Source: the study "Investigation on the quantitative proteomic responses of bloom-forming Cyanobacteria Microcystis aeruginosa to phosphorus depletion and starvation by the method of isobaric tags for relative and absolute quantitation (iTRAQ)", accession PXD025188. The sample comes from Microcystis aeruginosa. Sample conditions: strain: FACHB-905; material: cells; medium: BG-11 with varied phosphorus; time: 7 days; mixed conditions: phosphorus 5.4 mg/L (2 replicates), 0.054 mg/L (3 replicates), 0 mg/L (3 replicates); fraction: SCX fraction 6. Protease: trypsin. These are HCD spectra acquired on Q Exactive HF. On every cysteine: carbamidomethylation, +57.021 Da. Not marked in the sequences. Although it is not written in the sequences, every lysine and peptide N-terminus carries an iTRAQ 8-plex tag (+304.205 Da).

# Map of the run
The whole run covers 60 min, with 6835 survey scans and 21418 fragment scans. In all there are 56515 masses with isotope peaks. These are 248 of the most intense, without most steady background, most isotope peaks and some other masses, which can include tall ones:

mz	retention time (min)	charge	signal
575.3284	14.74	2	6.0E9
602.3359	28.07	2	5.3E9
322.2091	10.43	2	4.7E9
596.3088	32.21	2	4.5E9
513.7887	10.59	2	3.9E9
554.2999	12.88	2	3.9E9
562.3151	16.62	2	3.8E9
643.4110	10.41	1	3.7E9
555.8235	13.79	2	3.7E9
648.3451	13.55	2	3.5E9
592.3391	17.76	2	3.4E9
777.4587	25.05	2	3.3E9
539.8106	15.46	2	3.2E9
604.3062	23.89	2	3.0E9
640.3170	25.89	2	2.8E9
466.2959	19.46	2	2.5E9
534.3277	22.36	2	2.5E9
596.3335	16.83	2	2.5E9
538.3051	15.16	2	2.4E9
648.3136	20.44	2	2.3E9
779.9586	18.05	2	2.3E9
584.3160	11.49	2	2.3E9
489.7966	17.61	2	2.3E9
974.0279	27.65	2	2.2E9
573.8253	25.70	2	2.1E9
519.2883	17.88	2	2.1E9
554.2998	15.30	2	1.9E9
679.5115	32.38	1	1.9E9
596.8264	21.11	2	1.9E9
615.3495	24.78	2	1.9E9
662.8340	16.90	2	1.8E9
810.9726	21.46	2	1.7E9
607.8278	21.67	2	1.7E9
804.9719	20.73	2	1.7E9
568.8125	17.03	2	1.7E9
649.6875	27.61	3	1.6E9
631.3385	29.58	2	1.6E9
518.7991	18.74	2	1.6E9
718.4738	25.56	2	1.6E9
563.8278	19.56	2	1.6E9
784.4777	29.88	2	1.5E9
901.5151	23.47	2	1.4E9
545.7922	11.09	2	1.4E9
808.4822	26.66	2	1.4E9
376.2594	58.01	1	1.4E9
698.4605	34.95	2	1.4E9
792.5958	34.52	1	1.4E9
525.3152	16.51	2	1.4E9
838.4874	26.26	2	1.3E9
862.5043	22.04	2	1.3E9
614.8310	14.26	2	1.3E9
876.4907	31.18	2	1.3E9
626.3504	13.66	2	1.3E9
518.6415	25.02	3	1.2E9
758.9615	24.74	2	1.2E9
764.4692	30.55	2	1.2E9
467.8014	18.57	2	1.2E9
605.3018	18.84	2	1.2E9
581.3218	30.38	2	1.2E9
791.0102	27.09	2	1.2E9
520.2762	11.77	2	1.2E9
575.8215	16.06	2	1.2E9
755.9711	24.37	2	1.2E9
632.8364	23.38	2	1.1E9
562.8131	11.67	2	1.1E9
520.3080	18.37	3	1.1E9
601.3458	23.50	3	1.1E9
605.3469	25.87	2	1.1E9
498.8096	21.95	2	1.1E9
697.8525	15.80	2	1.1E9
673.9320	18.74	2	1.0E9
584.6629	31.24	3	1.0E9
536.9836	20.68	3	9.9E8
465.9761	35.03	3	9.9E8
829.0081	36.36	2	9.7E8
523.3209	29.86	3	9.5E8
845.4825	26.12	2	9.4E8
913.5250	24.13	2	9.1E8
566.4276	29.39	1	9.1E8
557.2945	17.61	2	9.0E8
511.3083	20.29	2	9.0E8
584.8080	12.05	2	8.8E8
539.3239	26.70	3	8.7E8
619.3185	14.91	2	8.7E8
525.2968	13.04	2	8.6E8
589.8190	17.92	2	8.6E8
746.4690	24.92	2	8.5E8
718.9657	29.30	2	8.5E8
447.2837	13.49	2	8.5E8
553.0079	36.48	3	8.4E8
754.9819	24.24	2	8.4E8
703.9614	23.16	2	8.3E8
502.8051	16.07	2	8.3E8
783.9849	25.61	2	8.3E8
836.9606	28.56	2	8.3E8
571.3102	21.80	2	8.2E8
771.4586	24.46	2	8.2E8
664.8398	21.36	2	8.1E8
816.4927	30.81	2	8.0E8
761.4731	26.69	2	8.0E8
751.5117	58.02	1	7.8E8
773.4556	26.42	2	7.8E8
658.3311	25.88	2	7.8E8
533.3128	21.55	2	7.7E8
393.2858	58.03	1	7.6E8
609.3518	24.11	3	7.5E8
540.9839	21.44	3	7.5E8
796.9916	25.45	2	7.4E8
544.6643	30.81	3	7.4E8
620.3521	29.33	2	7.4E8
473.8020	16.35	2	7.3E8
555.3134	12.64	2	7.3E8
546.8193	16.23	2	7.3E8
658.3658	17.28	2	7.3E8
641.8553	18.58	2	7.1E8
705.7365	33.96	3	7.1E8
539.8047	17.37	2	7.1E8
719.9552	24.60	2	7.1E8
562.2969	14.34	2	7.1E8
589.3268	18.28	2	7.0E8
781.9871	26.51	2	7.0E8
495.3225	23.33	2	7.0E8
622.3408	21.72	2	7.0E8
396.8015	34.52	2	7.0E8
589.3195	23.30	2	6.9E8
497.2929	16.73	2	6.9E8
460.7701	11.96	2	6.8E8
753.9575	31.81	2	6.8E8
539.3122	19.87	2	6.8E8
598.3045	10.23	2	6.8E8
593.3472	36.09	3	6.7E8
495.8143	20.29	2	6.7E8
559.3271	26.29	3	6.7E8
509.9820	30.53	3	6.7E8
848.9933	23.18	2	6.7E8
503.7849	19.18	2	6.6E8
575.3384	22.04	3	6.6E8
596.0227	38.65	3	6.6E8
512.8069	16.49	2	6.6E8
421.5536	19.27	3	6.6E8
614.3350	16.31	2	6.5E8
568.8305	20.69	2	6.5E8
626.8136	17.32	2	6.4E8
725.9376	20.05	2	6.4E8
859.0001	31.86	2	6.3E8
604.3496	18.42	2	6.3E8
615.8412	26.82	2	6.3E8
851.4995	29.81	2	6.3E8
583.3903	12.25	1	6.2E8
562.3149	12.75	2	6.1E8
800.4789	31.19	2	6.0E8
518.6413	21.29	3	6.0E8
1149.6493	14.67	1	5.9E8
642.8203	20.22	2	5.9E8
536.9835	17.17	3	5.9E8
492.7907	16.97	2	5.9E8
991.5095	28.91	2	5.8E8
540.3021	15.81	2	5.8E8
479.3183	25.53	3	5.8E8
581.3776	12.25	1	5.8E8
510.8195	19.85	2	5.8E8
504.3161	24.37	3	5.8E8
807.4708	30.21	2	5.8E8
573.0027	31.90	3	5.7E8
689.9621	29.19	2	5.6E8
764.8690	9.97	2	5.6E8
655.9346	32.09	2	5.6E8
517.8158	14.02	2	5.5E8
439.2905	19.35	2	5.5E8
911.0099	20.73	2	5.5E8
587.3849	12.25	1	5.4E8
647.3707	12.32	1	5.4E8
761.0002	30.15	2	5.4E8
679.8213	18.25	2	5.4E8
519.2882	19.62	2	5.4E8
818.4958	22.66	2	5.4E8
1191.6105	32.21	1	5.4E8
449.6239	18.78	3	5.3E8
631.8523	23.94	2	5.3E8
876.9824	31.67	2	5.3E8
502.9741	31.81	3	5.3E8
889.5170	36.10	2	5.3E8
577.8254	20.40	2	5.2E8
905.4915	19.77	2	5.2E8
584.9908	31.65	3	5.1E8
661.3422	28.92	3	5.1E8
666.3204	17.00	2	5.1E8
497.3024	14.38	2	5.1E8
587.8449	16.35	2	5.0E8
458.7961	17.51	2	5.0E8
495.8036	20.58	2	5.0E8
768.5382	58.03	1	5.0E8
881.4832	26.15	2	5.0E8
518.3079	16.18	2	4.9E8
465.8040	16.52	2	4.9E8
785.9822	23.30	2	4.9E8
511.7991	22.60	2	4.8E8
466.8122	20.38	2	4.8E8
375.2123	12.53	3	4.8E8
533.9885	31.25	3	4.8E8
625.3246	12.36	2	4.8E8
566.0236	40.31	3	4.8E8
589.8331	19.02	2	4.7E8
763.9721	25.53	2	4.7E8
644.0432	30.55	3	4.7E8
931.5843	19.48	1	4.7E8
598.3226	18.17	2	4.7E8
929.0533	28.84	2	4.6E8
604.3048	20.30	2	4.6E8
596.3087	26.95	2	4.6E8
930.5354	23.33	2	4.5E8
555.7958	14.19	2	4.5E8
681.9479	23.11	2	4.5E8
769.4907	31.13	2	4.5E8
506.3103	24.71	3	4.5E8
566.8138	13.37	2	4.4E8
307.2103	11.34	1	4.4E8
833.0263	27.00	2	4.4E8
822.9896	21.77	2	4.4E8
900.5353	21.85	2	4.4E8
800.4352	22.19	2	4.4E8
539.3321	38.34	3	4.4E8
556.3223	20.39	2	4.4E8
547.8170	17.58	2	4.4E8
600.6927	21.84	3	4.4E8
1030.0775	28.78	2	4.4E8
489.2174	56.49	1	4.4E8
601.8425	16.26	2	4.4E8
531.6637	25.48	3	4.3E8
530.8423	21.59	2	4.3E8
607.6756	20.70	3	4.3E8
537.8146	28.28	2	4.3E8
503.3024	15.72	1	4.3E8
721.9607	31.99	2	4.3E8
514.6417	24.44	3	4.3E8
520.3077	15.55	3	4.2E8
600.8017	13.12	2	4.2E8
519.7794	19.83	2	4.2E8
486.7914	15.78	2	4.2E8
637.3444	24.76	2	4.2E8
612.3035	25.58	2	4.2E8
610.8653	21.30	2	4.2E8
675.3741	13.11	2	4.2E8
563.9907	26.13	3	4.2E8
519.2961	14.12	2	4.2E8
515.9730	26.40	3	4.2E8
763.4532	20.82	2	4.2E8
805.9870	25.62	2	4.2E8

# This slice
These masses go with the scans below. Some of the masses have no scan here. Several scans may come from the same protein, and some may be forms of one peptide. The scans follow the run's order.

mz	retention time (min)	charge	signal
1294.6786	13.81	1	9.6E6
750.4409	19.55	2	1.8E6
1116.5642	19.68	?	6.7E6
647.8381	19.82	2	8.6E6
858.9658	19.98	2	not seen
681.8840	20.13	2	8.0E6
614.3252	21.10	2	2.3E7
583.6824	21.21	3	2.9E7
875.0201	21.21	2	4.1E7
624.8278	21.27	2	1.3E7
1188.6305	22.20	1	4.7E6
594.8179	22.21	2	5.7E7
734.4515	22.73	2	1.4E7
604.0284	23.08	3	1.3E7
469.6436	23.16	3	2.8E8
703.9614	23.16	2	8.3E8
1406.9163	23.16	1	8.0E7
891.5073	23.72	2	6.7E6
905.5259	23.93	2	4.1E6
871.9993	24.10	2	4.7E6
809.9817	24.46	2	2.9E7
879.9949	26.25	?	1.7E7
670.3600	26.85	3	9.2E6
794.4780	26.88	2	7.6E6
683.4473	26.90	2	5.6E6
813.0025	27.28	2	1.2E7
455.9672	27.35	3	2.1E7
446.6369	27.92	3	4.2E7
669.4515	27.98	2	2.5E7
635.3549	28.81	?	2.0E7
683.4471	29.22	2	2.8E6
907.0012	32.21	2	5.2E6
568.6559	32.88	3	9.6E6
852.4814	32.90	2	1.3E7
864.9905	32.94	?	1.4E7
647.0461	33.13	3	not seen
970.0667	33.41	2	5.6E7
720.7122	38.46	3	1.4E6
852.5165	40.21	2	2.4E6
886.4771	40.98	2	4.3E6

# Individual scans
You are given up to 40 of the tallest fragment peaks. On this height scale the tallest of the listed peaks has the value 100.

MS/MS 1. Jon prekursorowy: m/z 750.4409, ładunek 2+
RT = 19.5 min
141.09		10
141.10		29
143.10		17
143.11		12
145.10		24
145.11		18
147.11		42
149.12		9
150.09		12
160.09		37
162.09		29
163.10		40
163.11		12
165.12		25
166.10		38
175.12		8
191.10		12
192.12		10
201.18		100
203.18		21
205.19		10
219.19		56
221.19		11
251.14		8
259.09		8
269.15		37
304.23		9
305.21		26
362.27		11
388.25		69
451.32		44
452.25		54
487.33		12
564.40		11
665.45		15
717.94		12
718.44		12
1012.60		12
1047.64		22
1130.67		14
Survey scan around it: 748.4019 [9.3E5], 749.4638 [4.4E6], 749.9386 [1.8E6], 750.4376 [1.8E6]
Annotated peaks: 451.32 = y1+ +K; 564.40 = y2+ +L; 665.45 = y3+ +T; 1047.64 = y7+; 452.25 = b1+ +M[Oxidation]; 717.94 = prec-CH4SO++; 305.21 = whole tag; 718.44 = prec-CH4SO++ isotope
Candidates:
* M[Oxidation]PEGVTLK at M+1	confident, 99%

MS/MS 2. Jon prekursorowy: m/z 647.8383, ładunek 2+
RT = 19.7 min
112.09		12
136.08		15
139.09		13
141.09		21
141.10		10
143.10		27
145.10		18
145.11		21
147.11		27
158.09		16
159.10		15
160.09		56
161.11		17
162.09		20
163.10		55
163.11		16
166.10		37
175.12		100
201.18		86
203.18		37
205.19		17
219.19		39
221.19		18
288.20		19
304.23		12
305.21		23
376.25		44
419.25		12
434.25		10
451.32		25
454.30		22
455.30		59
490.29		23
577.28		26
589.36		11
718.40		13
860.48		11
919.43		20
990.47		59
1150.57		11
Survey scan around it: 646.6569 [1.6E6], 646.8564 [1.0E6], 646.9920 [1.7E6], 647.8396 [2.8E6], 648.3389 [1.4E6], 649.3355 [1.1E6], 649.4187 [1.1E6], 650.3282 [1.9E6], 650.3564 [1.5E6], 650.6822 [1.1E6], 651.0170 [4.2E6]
Annotated peaks: 175.12 = y1+ +R; 577.28 = y5+; 919.43 = y8+ +NVE; 376.25 = b1+ +A; 490.29 = b2+ +N; 589.36 = b3+ +V; 718.40 = b4+ +E; 860.48 = b6+ +AA; 158.09 = y1-NH3+; 112.09 = imm R-NH3
Candidates:
* ANVEAAMER	confident, 99%

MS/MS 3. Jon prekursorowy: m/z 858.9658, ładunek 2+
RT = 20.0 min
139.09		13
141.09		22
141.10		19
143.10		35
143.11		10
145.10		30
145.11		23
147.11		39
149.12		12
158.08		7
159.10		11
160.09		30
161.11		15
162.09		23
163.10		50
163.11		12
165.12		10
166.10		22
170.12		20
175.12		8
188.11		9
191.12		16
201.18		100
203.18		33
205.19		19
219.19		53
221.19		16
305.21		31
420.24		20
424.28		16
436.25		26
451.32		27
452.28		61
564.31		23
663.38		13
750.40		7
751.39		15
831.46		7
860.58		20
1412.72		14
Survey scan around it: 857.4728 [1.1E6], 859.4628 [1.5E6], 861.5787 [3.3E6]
Annotated peaks: 451.32 = y1+ +K; 436.25 = b1+ +M; 564.31 = b2+ +Q; 663.38 = b3+ +V; 750.40 = b4+ +S; 831.46 = b5-H2O+; 305.21 = whole tag
Candidates:
* MQVSVECQK	fairly confident, 90%

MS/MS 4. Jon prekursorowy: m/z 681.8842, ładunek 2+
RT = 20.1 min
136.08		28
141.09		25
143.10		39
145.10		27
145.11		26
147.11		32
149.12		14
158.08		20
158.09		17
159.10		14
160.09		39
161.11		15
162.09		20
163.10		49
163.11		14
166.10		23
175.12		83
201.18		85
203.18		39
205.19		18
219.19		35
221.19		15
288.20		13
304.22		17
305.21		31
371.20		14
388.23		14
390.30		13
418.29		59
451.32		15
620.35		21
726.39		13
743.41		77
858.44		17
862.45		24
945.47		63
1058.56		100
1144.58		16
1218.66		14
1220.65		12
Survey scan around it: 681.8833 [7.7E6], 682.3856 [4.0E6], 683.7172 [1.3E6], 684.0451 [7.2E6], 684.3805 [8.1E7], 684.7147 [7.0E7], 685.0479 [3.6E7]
Annotated peaks: 175.12 = y1+ +R; 388.23 = y3+ +NV; 743.41 = y6+ +QNI; 858.44 = y7+ +D; 945.47 = y8+ +S; 418.29 = b1+ +L; 620.35 = b3+ +SD; 862.45 = b5+ +QN; 158.09 = y1-NH3+; 371.20 = y3-NH3+; 726.39 = y6-NH3+; 390.30 = a1+
Candidates:
* LSDQNINVR	confident, 99%

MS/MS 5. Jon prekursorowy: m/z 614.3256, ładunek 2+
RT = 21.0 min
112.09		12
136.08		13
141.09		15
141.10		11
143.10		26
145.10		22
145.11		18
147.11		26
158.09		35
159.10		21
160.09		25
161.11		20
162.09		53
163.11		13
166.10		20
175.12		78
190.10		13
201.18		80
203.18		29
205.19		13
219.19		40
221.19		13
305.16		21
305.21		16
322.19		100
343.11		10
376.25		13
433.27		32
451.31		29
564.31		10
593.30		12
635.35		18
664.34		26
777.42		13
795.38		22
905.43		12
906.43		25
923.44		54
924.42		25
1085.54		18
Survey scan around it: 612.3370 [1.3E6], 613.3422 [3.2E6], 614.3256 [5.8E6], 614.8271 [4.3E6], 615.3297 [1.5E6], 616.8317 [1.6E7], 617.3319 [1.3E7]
Annotated peaks: 175.12 = y1+ +R; 322.19 = y2+ +F; 564.31 = y4+ +IE; 635.35 = y5+ +A; 795.38 = y6+ +C; 433.27 = b1+ +Q; 593.30 = b2+ +C; 664.34 = b3+ +A; 777.42 = b4+ +I; 158.09 = y1-NH3+; 305.16 = y2-NH3+; 112.09 = imm R-NH3
Candidates:
* QCAIEFR	confident, 99%

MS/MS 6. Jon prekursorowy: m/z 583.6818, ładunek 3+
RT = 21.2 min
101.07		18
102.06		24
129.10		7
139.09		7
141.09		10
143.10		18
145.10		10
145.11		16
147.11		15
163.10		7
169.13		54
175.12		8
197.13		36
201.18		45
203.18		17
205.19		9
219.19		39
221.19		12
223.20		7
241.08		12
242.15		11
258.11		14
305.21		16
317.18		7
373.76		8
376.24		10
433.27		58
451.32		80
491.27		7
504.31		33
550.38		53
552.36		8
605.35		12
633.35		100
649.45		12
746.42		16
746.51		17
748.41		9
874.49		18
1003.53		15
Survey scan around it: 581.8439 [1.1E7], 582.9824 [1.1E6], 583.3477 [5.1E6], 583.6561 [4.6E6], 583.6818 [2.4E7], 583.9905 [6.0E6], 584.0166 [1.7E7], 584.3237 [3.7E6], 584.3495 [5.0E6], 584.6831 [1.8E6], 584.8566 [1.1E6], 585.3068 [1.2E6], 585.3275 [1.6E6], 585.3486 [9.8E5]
Annotated peaks: 451.32 = y1+ +K; 550.38 = y2+ +V; 649.45 = y3+ +V; 746.51 = y4+ +P; 373.76 = y4++; 433.27 = b1+ +Q; 504.31 = b2+ +A; 633.35 = b3+ +Q[Deamidated]; 874.49 = b5+ +IQ; 1003.53 = b6+ +E; 605.35 = a3+; 169.13 = internal PV-CO; 197.13 = internal PV; 242.15 = internal IQ; 258.11 = internal QE; 101.07 = imm Q; 102.06 = imm E; 305.21 = whole tag
Candidates:
* QAQ[Deamidated]IQEPVVK	confident, 99%

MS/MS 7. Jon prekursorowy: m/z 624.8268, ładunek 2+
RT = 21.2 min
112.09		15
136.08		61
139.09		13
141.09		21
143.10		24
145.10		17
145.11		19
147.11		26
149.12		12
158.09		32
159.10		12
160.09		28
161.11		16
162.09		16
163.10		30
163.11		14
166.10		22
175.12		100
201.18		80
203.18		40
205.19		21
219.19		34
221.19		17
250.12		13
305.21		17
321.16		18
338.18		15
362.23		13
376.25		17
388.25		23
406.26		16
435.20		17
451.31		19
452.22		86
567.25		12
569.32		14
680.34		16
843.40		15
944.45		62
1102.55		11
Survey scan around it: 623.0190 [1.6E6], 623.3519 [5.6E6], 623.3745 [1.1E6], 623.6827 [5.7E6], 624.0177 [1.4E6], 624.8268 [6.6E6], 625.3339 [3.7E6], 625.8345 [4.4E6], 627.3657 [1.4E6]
Annotated peaks: 175.12 = y1+ +R; 338.18 = y2+ +Y; 452.22 = y3+ +N; 567.25 = y4+ +D; 680.34 = y5+ +L; 843.40 = y6+ +Y; 406.26 = b1+ +T; 569.32 = b2+ +Y; 158.09 = y1-NH3+; 321.16 = y2-NH3+; 435.20 = y3-NH3+; 112.09 = imm R-NH3; 136.08 = imm Y
Candidates:
* TYLDNYR	confident, 99%

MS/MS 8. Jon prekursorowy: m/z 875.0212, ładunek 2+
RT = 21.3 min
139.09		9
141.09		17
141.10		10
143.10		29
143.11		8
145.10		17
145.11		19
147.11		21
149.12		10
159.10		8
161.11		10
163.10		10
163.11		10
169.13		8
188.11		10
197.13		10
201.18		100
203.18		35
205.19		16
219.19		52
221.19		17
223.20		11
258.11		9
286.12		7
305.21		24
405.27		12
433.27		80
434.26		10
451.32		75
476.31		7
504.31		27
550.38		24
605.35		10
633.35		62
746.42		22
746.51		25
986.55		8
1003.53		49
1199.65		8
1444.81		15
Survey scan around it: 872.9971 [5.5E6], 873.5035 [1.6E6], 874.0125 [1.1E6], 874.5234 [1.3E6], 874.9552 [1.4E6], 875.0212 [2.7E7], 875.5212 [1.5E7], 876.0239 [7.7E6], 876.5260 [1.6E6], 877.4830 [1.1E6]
The same neutral mass as scan 6, at another charge and at about the same time. The peaks in common include that scan's b1+, b2+, b3+, b6+, y1+, y2+ and y4+.
Annotated peaks: 451.32 = y1+ +K; 550.38 = y2+ +V; 746.51 = y4+ +PV; 433.27 = b1+ +Q; 504.31 = b2+ +A; 633.35 = b3+ +Q[Deamidated]; 1003.53 = b6+ +IQE; 1199.65 = b8+ +PV; 405.27 = a1+; 476.31 = a2+; 605.35 = a3+; 169.13 = internal PV-CO; 197.13 = internal PV; 258.11 = internal QE; 305.21 = whole tag
Candidates:
* QAQ[Deamidated]IQEPVVK	confident, 99%

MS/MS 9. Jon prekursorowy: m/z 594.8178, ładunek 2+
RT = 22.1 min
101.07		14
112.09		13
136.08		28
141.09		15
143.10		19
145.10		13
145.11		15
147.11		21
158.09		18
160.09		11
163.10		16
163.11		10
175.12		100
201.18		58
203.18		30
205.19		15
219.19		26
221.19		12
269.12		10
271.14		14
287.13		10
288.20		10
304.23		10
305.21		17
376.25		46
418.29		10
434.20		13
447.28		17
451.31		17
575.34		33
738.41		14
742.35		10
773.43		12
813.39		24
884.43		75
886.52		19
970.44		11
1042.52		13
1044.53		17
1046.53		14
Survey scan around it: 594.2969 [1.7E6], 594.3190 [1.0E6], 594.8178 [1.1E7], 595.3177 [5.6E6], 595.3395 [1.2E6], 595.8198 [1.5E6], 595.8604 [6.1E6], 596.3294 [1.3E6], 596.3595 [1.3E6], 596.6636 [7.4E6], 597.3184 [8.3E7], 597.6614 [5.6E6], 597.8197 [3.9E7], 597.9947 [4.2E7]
Annotated peaks: 175.12 = y1+ +R; 742.35 = y5+; 813.39 = y6+ +A; 376.25 = b1+ +A; 447.28 = b2+ +A; 575.34 = b3+ +Q; 738.41 = b4+ +Y; 158.09 = y1-NH3+; 287.13 = y2-NH3+; 434.20 = y3-NH3+; 101.07 = imm Q; 112.09 = imm R-NH3; 136.08 = imm Y; 305.21 = whole tag
Candidates:
* AAQYFER	confident, 98%

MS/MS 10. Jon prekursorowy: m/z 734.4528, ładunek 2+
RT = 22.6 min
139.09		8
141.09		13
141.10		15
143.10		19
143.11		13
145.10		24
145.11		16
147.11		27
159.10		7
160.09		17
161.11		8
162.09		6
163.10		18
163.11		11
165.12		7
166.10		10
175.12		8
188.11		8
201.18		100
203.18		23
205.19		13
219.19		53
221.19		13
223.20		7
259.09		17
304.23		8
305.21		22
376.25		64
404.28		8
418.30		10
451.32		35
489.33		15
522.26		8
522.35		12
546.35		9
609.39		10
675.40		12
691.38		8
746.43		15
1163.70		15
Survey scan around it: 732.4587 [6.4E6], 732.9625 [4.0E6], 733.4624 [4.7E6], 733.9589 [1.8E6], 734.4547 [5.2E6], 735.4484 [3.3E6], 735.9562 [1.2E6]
Annotated peaks: 451.32 = y1+ +K; 609.39 = y3+ +GT; 376.25 = b1+ +A; 489.33 = b2+ +I; 546.35 = b3+ +G; 675.40 = b4+ +E; 746.43 = b5+ +A; 305.21 = whole tag
Candidates:
* AIGEAIGTK	confident, 99%

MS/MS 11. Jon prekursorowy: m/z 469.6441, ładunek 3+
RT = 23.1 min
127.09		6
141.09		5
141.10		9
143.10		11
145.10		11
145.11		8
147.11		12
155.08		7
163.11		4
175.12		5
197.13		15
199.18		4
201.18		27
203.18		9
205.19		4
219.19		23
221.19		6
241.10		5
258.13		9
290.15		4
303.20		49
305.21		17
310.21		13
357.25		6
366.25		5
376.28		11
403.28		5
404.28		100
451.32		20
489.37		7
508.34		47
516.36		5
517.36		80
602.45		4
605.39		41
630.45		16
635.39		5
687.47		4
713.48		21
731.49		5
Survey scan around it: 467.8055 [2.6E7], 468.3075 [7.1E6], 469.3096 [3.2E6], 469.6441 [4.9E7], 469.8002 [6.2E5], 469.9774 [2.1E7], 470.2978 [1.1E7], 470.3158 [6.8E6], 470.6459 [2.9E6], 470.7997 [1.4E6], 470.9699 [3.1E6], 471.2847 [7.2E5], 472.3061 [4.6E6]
Annotated peaks: 451.32 = y1+ +K; 508.34 = y2+ +G; 605.39 = y3+ +P; 303.20 = y3++; 404.28 = b1+ +V; 517.36 = b2+ +L; 630.45 = b3+ +I; 731.49 = b4+ +T; 713.48 = b4-H2O+; 376.28 = a1+; 489.37 = a2+; 602.45 = a3+; 127.09 = internal PG-CO; 155.08 = internal PG; 305.21 = whole tag
Candidates:
* VLITAPGK	confident, 99%

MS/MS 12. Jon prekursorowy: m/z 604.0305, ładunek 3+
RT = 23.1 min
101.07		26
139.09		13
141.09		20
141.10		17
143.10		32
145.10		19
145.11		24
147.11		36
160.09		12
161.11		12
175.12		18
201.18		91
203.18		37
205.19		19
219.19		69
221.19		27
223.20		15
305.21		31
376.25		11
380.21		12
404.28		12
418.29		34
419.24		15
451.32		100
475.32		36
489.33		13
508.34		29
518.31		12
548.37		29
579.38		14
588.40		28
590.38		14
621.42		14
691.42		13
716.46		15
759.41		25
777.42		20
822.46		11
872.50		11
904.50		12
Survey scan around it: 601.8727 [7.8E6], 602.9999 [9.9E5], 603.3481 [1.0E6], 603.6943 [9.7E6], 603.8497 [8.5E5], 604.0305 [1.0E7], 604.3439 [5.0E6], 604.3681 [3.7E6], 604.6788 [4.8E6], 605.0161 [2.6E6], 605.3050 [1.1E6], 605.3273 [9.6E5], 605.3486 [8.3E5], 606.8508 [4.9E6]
Annotated peaks: 451.32 = y1+ +K; 621.42 = y3+ +GL; 418.29 = b1+ +L; 475.32 = b2+ +G; 588.40 = b3+ +L; 716.46 = b4+ +Q; 101.07 = imm Q; 305.21 = whole tag
Candidates:
* LGLQETNQGLK at M+1	fairly confident, 95%

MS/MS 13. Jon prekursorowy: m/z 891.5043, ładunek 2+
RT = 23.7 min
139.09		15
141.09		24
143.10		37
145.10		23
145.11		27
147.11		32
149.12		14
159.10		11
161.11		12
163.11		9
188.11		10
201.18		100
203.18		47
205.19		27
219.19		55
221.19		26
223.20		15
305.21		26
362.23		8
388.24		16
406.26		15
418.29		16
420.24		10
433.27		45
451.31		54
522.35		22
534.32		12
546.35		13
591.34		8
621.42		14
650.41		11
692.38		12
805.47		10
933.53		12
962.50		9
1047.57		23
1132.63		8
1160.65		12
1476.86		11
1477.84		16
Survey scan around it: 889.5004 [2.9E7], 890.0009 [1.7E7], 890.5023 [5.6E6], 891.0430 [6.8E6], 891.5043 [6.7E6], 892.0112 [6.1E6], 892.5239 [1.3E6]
Annotated peaks: 451.31 = y1+ +K; 650.41 = y3+ +AQ; 433.27 = b1+ +Q; 546.35 = b2+ +L; 305.21 = whole tag
Candidates:
* QLTQDLEAQK	tentative, 60%

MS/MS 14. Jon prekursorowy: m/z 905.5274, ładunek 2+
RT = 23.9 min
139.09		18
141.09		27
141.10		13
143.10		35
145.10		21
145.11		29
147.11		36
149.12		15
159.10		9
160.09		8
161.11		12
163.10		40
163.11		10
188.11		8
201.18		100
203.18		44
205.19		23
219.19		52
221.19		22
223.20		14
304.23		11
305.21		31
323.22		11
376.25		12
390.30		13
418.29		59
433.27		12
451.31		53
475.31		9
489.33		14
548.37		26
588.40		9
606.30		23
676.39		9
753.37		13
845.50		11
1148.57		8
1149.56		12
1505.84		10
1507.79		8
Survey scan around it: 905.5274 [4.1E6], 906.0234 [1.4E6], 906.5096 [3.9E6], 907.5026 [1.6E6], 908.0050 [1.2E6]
Annotated peaks: 451.31 = y1+ +K; 418.29 = b1+ +L; 475.31 = b2+ +G; 588.40 = b3+ +L; 845.50 = b5+ +QE; 390.30 = a1+; 305.21 = whole tag
Candidates:
* LGLQETNQ[Deamidated]GLK	leaning, 65%
* LGLQETN[Deamidated]QGLK	doubtful, 20%
* LGLQETNQGLK at M+1	doubtful, 10%

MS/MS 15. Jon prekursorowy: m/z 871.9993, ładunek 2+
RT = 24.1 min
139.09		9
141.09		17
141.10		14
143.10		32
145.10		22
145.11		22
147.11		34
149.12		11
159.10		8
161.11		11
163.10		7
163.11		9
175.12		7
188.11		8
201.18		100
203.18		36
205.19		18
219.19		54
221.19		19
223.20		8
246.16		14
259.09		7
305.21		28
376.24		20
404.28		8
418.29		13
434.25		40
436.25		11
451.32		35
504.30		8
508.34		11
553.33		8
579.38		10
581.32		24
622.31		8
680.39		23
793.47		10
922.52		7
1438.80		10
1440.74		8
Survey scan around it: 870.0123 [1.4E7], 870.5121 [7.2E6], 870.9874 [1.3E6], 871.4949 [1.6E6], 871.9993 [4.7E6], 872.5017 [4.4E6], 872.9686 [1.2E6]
Annotated peaks: 451.32 = y1+ +K; 508.34 = y2+ +G; 579.38 = y3+ +A; 434.25 = b1+ +E; 581.32 = b2+ +F; 680.39 = b3+ +V; 793.47 = b4+ +L; 922.52 = b5+ +E; 553.33 = a2+; 305.21 = whole tag
Candidates:
* EFVLENQAGK	confident, 99%

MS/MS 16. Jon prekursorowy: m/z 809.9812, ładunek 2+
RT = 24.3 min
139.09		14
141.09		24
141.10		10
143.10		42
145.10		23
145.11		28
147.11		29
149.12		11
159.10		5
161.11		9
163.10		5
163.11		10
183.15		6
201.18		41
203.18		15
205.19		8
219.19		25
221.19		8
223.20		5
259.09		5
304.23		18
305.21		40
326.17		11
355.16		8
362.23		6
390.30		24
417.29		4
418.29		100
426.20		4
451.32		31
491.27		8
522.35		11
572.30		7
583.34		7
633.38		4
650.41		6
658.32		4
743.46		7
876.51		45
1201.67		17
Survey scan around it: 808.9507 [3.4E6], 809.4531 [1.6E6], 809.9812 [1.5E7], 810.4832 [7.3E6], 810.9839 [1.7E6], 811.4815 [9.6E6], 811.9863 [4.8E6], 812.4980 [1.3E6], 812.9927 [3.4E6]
Annotated peaks: 451.32 = y1+ +K; 522.35 = y2+ +A; 650.41 = y3+ +Q; 876.51 = y5+ +PE; 1201.67 = y8+ +PID; 418.29 = b1+ +I; 743.46 = b4+ +PID; 633.38 = y3-NH3+; 390.30 = a1+; 326.17 = internal PID; 355.16 = internal PEQ; 426.20 = internal PEQA; 305.21 = whole tag
Candidates:
* IPIDPEQAK	leaning, 80%

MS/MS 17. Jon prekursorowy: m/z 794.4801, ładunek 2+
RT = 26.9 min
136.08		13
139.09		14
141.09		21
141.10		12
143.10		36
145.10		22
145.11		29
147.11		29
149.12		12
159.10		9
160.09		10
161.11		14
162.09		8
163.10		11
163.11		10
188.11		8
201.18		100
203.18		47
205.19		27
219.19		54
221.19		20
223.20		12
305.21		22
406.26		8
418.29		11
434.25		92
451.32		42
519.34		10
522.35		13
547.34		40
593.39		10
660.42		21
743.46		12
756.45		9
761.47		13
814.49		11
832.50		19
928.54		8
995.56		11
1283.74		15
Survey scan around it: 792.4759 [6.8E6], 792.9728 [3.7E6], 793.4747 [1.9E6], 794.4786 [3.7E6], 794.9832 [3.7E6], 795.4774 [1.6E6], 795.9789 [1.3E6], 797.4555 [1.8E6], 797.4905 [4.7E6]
Annotated peaks: 451.32 = y1+ +K; 522.35 = y2+ +A; 593.39 = y3+ +A; 756.45 = y4+ +Y; 928.54 = y6+ +TA; 434.25 = b1+ +E; 547.34 = b2+ +I; 660.42 = b3+ +L; 761.47 = b4+ +T; 832.50 = b5+ +A; 995.56 = b6+ +Y; 743.46 = b4-H2O+; 814.49 = b5-H2O+; 406.26 = a1+; 519.34 = a2+; 136.08 = imm Y; 305.21 = whole tag
Candidates:
* EILTAYAAK	confident, 99%

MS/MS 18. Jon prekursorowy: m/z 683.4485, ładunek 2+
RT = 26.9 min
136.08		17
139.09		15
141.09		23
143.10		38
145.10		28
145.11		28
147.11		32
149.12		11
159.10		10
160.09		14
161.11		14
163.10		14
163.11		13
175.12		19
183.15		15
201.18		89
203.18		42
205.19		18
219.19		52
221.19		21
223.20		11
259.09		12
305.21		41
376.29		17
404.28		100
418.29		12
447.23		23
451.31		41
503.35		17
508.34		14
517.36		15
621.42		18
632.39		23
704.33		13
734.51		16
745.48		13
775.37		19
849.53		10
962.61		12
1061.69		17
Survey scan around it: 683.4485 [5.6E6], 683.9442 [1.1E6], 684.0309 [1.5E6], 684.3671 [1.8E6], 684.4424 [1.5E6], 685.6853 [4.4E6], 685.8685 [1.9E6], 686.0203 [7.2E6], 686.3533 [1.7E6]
Annotated peaks: 451.31 = y1+ +K; 508.34 = y2+ +G; 621.42 = y3+ +I; 962.61 = y6+ +VLE; 404.28 = b1+ +V; 503.35 = b2+ +V; 745.48 = b4+ +LE; 376.29 = a1+; 305.21 = whole tag
Candidates:
* VVLEIGK	leaning, 80%
* VVELIGK	doubtful, 20%
The order of two neighbouring residues is in doubt.

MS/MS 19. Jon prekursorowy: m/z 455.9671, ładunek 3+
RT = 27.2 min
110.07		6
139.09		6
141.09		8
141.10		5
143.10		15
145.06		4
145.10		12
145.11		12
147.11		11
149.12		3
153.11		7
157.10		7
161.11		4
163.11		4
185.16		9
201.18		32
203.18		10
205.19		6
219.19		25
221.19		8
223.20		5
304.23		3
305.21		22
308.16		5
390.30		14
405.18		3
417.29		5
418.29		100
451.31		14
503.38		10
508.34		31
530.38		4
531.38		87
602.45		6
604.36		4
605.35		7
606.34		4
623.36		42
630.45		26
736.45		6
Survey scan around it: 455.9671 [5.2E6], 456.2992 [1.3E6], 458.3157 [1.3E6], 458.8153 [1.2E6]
Annotated peaks: 451.31 = y1+ +K; 736.45 = y4+ +GDL; 418.29 = b1+ +L; 531.38 = b2+ +L; 630.45 = b3+ +V; 390.30 = a1+; 503.38 = a2+; 602.45 = a3+; 157.10 = internal VG; 305.21 = whole tag
Candidates:
* LLVGDLK	leaning, 65%
* ILVGDLK	doubtful, 20%
Leucine and isoleucine cannot be told apart here.

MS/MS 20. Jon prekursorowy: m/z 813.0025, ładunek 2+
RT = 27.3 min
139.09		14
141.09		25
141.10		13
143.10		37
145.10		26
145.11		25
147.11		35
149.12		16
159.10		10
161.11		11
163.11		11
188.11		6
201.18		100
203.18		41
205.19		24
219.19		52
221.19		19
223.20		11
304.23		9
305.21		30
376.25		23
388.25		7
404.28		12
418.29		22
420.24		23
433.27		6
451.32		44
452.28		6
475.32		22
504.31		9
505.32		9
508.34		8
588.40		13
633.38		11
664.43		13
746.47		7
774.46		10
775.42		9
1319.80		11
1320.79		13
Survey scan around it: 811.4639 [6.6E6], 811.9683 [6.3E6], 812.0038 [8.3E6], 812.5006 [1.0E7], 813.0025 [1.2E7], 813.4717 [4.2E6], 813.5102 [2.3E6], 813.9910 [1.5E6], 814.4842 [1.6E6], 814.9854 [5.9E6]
Annotated peaks: 451.32 = y1+ +K; 505.32 = b2+ +TV; 633.38 = b3+ +Q; 746.47 = b4+ +L
Candidates:
* TVQLLVSEK	tentative, 45%

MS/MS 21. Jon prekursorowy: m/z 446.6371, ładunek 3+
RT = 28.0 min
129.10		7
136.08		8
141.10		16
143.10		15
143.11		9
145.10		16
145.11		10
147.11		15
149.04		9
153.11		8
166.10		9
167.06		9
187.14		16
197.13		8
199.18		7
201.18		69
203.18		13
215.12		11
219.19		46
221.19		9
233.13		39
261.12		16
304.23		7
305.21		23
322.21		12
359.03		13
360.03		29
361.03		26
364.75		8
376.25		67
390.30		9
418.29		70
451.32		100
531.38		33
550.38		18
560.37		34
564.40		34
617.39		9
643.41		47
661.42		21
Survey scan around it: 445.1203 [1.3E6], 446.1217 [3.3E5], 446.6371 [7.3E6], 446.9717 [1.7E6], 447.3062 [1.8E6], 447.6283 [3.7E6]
Annotated peaks: 451.32 = y1+ +K; 564.40 = y2+ +L; 376.25 = b1+ +A; 560.37 = b3+ +AL; 661.42 = b4+ +T; 643.41 = b4-H2O+; 305.21 = whole tag
Candidates:
* AALTLLK	confident, 98%

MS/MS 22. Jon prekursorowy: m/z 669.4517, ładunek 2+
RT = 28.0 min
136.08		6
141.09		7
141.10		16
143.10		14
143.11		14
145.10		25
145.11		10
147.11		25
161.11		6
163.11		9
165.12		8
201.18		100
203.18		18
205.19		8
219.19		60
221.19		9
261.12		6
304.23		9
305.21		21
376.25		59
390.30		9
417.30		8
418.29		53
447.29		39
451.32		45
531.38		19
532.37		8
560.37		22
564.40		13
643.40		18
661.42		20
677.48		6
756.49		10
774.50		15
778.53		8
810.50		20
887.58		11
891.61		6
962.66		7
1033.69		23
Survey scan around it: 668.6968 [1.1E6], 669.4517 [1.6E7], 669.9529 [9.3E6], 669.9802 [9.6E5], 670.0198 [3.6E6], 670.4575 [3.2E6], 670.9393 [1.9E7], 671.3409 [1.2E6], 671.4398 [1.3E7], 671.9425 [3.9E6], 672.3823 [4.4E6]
Same neutral mass as scan 21, at another charge and at about the same time. The peaks in common include scan 21's b1+, b3+, b4+, y1+ and y2+.
Annotated peaks: 451.32 = y1+ +K; 564.40 = y2+ +L; 677.48 = y3+ +L; 778.53 = y4+ +T; 891.61 = y5+ +L; 962.66 = y6+ +A; 376.25 = b1+ +A; 447.29 = b2+ +A; 560.37 = b3+ +L; 661.42 = b4+ +T; 774.50 = b5+ +L; 887.58 = b6+ +L; 643.40 = b4-H2O+; 756.49 = b5-H2O+; 532.37 = a3+; 305.21 = whole tag
Candidates:
* AALTLLK	confident, 99%

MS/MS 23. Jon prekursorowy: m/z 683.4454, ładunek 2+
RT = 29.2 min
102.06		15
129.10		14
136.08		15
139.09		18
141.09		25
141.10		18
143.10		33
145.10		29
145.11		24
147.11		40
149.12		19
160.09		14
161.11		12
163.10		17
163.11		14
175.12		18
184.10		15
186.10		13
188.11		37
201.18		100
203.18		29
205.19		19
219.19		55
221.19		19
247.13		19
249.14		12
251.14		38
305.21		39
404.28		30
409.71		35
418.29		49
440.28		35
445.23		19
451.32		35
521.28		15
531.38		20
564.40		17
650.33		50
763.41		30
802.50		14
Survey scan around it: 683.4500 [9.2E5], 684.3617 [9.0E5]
Annotated peaks: 451.32 = y1+ +K; 564.40 = y2+ +L; 418.29 = b1+ +L; 531.38 = b2+ +L; 802.50 = b5+ +VGD; 305.21 = whole tag
Candidates:
* LLVGDLK	leaning, 65%
* ILVGDLK	doubtful, 25%
Leucine and isoleucine cannot be told apart here.

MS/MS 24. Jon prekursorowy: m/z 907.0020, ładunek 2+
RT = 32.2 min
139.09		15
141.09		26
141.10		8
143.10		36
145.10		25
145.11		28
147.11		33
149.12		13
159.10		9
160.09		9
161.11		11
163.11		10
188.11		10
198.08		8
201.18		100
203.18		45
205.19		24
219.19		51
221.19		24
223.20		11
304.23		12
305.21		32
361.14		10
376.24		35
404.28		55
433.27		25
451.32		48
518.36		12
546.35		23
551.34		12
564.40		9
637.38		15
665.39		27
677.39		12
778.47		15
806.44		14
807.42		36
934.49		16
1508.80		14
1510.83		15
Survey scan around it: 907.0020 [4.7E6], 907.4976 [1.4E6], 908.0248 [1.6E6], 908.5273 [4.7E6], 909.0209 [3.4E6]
Annotated peaks: 451.32 = y1+ +K; 637.38 = y3+ +GE; 376.24 = b1+ +A; 433.27 = b2+ +G; 546.35 = b3+ +L; 677.39 = b4+ +M; 806.44 = b5+ +E; 934.49 = b6+ +Q; 518.36 = a3+; 305.21 = whole tag
Candidates:
* AGLMEQLEGEK	confident, 99%

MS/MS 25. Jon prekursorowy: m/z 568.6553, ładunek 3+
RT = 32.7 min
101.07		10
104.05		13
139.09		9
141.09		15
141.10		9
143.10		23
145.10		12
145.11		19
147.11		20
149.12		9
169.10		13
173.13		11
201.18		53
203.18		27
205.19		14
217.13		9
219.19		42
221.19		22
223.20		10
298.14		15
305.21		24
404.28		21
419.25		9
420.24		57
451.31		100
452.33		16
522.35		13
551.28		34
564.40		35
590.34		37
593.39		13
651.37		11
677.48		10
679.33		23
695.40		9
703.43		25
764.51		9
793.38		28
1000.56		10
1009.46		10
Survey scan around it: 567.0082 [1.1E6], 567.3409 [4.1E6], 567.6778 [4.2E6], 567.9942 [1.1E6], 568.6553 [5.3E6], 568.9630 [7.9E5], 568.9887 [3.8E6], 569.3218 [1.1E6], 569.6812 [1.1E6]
Annotated peaks: 451.31 = y1+ +K; 564.40 = y2+ +L; 677.48 = y3+ +L; 764.51 = y4+ +S; 420.24 = b1+ +N[Deamidated]; 551.28 = b2+ +M; 679.33 = b3+ +Q; 793.38 = b4+ +N; 1009.46 = b6-H2O+; 101.07 = imm Q; 104.05 = imm M; 305.21 = whole tag
Candidates:
* N[Deamidated]MQNFSLLK	confident, 98%

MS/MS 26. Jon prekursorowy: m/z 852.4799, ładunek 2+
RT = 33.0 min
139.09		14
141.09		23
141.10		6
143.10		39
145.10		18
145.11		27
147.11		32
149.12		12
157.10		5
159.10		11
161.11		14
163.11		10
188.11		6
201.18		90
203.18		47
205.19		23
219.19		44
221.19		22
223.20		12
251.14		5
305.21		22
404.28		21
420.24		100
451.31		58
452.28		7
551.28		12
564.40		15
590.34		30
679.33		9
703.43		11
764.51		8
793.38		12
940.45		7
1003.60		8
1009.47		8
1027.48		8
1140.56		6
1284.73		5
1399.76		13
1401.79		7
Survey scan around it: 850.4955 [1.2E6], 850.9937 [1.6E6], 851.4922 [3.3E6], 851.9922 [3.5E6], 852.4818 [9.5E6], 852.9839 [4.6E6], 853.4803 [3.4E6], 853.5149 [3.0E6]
Same neutral mass as scan 25, in a different charge state and at about the same time. Shared peaks include that scan's b1+, b2+, b3+, b4+, y1+, y2+ and y4+.
Annotated peaks: 451.31 = y1+ +K; 564.40 = y2+ +L; 764.51 = y4+ +SL; 1284.73 = y8+; 420.24 = b1+ +N[Deamidated]; 551.28 = b2+ +M; 679.33 = b3+ +Q; 793.38 = b4+ +N; 940.45 = b5+ +F; 1027.48 = b6+ +S; 1140.56 = b7+ +L; 1009.47 = b6-H2O+; 305.21 = whole tag
Candidates:
* N[Deamidated]MQNFSLLK	confident, 99%

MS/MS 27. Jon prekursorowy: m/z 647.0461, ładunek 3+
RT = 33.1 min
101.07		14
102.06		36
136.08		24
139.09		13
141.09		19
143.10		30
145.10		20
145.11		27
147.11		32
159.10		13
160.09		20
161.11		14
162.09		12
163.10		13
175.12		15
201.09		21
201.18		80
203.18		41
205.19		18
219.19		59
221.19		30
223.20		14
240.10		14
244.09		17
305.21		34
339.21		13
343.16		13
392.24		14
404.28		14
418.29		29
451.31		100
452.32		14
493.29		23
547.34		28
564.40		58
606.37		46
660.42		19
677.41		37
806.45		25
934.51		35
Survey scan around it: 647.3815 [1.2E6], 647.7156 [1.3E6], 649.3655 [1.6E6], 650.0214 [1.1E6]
Annotated peaks: 451.31 = y1+ +K; 564.40 = y2+ +L; 392.24 = b1+ +S; 493.29 = b2+ +T; 606.37 = b3+ +I; 677.41 = b4+ +A; 806.45 = b5+ +E; 934.51 = b6+ +Q; 343.16 = internal VNE; 101.07 = imm Q; 102.06 = imm E; 305.21 = whole tag
Candidates:
* STIAEQVNEVLK	confident, 99%

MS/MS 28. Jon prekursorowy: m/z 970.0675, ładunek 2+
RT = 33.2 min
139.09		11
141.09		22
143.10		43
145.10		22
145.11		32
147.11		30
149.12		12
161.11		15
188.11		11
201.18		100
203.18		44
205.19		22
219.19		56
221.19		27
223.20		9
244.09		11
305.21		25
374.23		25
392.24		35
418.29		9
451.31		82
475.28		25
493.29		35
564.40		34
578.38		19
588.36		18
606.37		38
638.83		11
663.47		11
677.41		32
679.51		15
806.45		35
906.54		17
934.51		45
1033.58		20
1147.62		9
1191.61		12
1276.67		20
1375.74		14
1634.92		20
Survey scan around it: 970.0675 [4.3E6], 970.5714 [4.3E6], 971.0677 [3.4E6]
Same neutral mass as scan 27, in a different charge state and at about the same time. Recurring here: scan 27's b1+, b2+, b3+, b4+, b5+, b6+, y1+ and y2+.
Annotated peaks: 451.31 = y1+ +K; 564.40 = y2+ +L; 663.47 = y3+ +V; 906.54 = y5+ +NE; 392.24 = b1+ +S; 493.29 = b2+ +T; 606.37 = b3+ +I; 677.41 = b4+ +A; 806.45 = b5+ +E; 934.51 = b6+ +Q; 1033.58 = b7+ +V; 1147.62 = b8+ +N; 1276.67 = b9+ +E; 1375.74 = b10+ +V; 475.28 = b2-H2O+; 588.36 = b3-H2O+; 578.38 = a3+; 244.09 = internal NE; 305.21 = whole tag
Candidates:
* STIAEQVNEVLK	confident, 99%

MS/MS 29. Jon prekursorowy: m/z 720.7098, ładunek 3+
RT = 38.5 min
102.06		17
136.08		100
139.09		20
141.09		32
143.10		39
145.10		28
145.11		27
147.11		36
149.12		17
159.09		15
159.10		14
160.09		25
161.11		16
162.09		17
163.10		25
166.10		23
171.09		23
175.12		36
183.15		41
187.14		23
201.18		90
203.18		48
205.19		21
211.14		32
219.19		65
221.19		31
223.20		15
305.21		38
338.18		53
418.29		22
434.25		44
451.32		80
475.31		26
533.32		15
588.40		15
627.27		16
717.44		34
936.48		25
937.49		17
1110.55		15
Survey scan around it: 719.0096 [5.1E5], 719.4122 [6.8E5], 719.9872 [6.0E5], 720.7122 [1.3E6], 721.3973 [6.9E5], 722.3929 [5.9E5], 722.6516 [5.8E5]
Annotated peaks: 175.12 = y1+ +R; 338.18 = y2+ +Y; 627.27 = y5+ +SSD; 936.48 = y8+ +PLV; 475.31 = b2+ +GI; 588.40 = b3+ +L; 717.44 = b4+ +E; 1110.55 = b7+ +YN[Deamidated]D; 102.06 = imm E; 136.08 = imm Y
Candidates:
* GILEYN[Deamidated]DLPLVSSDYR at M+1	leaning, 75%

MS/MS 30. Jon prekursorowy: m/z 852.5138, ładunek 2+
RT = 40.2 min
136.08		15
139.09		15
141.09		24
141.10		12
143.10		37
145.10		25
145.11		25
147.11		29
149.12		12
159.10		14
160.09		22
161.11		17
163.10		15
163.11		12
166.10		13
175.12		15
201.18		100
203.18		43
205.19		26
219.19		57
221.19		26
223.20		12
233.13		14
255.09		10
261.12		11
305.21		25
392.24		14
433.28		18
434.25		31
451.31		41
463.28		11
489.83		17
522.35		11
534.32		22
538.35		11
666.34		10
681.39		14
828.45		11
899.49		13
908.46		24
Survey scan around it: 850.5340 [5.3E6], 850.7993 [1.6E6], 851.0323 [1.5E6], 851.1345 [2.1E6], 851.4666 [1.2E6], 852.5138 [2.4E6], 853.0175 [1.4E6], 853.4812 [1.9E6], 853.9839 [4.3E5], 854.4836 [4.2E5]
Annotated peaks: 451.31 = y1+ +K; 522.35 = y2+ +A; 392.24 = b1+ +S; 463.28 = b2+ +A; 534.32 = b3+ +A; 681.39 = b4+ +F; 828.45 = b5+ +F; 899.49 = b6+ +A; 305.21 = whole tag
Candidates:
* SAAFFALGLAK	confident, 99%

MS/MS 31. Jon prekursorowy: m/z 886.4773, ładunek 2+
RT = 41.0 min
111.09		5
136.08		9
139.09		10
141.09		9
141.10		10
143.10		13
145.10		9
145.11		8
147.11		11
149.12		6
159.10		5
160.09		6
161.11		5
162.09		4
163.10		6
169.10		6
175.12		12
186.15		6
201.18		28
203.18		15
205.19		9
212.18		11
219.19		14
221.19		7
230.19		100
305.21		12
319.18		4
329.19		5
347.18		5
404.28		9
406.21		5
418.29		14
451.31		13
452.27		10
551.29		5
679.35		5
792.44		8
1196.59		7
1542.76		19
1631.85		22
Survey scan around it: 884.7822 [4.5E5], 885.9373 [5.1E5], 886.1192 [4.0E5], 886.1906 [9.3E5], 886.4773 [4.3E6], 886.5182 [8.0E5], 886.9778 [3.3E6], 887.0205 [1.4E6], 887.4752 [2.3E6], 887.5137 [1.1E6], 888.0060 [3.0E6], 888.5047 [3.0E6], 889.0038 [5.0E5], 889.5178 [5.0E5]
Annotated peaks: none made
Candidates: none found

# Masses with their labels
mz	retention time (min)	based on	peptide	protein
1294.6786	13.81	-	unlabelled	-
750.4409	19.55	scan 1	M[Oxidation]PEGVTLK at M+1	rplY
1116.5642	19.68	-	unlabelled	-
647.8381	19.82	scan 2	ANVEAAMER	dapL
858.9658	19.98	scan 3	MQVSVECQK	rplY
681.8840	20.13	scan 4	LSDQNINVR	Bifunctional (P)ppGpp hydrolase and synthase (A0A1C9J6J9)
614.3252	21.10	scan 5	QCAIEFR	dapL
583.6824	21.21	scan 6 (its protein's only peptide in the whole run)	QAQ[Deamidated]IQEPVVK	nusG (rests on one peptide)
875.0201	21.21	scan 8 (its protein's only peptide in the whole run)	QAQ[Deamidated]IQEPVVK	nusG (rests on one peptide)
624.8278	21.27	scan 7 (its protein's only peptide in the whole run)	TYLDNYR	Putative restriction endonuclease domain-containing protein (B0JR57) (rests on one peptide)
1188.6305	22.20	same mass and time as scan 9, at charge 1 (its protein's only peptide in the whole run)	AAQYFER	atpG (rests on one peptide)
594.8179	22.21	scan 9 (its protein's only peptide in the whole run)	AAQYFER	atpG (rests on one peptide)
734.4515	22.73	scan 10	AIGEAIGTK	rplY
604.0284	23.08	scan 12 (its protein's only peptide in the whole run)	LGLQETNQGLK at M+1	Uncharacterized protein (B0JH95) (rests on one peptide)
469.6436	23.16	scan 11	VLITAPGK	Glyceraldehyde-3-phosphate dehydrogenase (B0JHH3)
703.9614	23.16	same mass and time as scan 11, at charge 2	VLITAPGK	Glyceraldehyde-3-phosphate dehydrogenase (B0JHH3)
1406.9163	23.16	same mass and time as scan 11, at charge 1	VLITAPGK	Glyceraldehyde-3-phosphate dehydrogenase (B0JHH3)
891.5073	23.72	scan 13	QLTQDLEAQK (uncertain)	BRCT domain-containing protein (B0JQU8), if the peptide is right
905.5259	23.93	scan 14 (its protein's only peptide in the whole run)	LGLQETNQ[Deamidated]GLK (modification uncertain)	Uncharacterized protein (B0JH95) (rests on one peptide)
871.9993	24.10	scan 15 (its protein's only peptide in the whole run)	EFVLENQAGK	ilvC (rests on one peptide)
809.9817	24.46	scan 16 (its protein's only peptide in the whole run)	IPIDPEQAK (uncertain)	Uncharacterized protein (B0JW79), if the peptide is right (rests on one peptide)
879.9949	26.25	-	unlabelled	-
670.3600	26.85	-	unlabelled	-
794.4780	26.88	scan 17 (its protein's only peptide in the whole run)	EILTAYAAK	cbiD (rests on one peptide)
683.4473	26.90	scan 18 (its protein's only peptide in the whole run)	VVLEIGK (uncertain)	hypA, if the peptide is right (rests on one peptide)
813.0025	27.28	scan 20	TVQLLVSEK (only a guess)	Bifunctional (P)ppGpp hydrolase and synthase (A0A1C9J6J9), if the peptide is right
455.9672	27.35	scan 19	LLVGDLK (I or L uncertain)	rplY
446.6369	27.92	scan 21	AALTLLK	rplY
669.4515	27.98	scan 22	AALTLLK	rplY
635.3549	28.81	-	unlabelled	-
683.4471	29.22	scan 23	LLVGDLK (I or L uncertain)	rplY
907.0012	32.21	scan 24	AGLMEQLEGEK	BRCT domain-containing protein (B0JQU8)
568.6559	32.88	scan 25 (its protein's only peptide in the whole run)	N[Deamidated]MQNFSLLK	ccmA (rests on one peptide)
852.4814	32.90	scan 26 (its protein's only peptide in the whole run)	N[Deamidated]MQNFSLLK	ccmA (rests on one peptide)
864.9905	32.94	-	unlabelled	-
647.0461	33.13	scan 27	STIAEQVNEVLK	Glyceraldehyde-3-phosphate dehydrogenase (B0JHH3)
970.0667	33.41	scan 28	STIAEQVNEVLK	Glyceraldehyde-3-phosphate dehydrogenase (B0JHH3)
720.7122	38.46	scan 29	GILEYN[Deamidated]DLPLVSSDYR at M+1 (uncertain)	Glyceraldehyde-3-phosphate dehydrogenase (B0JHH3), if the peptide is right
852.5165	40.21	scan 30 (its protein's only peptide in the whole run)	SAAFFALGLAK	menD (rests on one peptide)
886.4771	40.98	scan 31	unlabelled	-

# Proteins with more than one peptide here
- Scans 1, 3, 10, 19, 21, 22 and 23: 5 peptides of Large ribosomal subunit protein bL25 (rplY, B0JXF5). These scans cover residues 1-9, 46-52, 110-118 and 156-170 of its 185 residues.
- Scans 2 and 5: 2 peptides of LL-diaminopimelate aminotransferase (dapL, B0JUM0). These scans cover residues 239-245 and 396-404 of its 411 residues.
- Scans 11, 27 and 28: 2 peptides of Glyceraldehyde-3-phosphate dehydrogenase (MAE_25030, B0JHH3). These scans cover residues 118-125 and 253-264 of its 338 residues. Scan 29 may belong here too.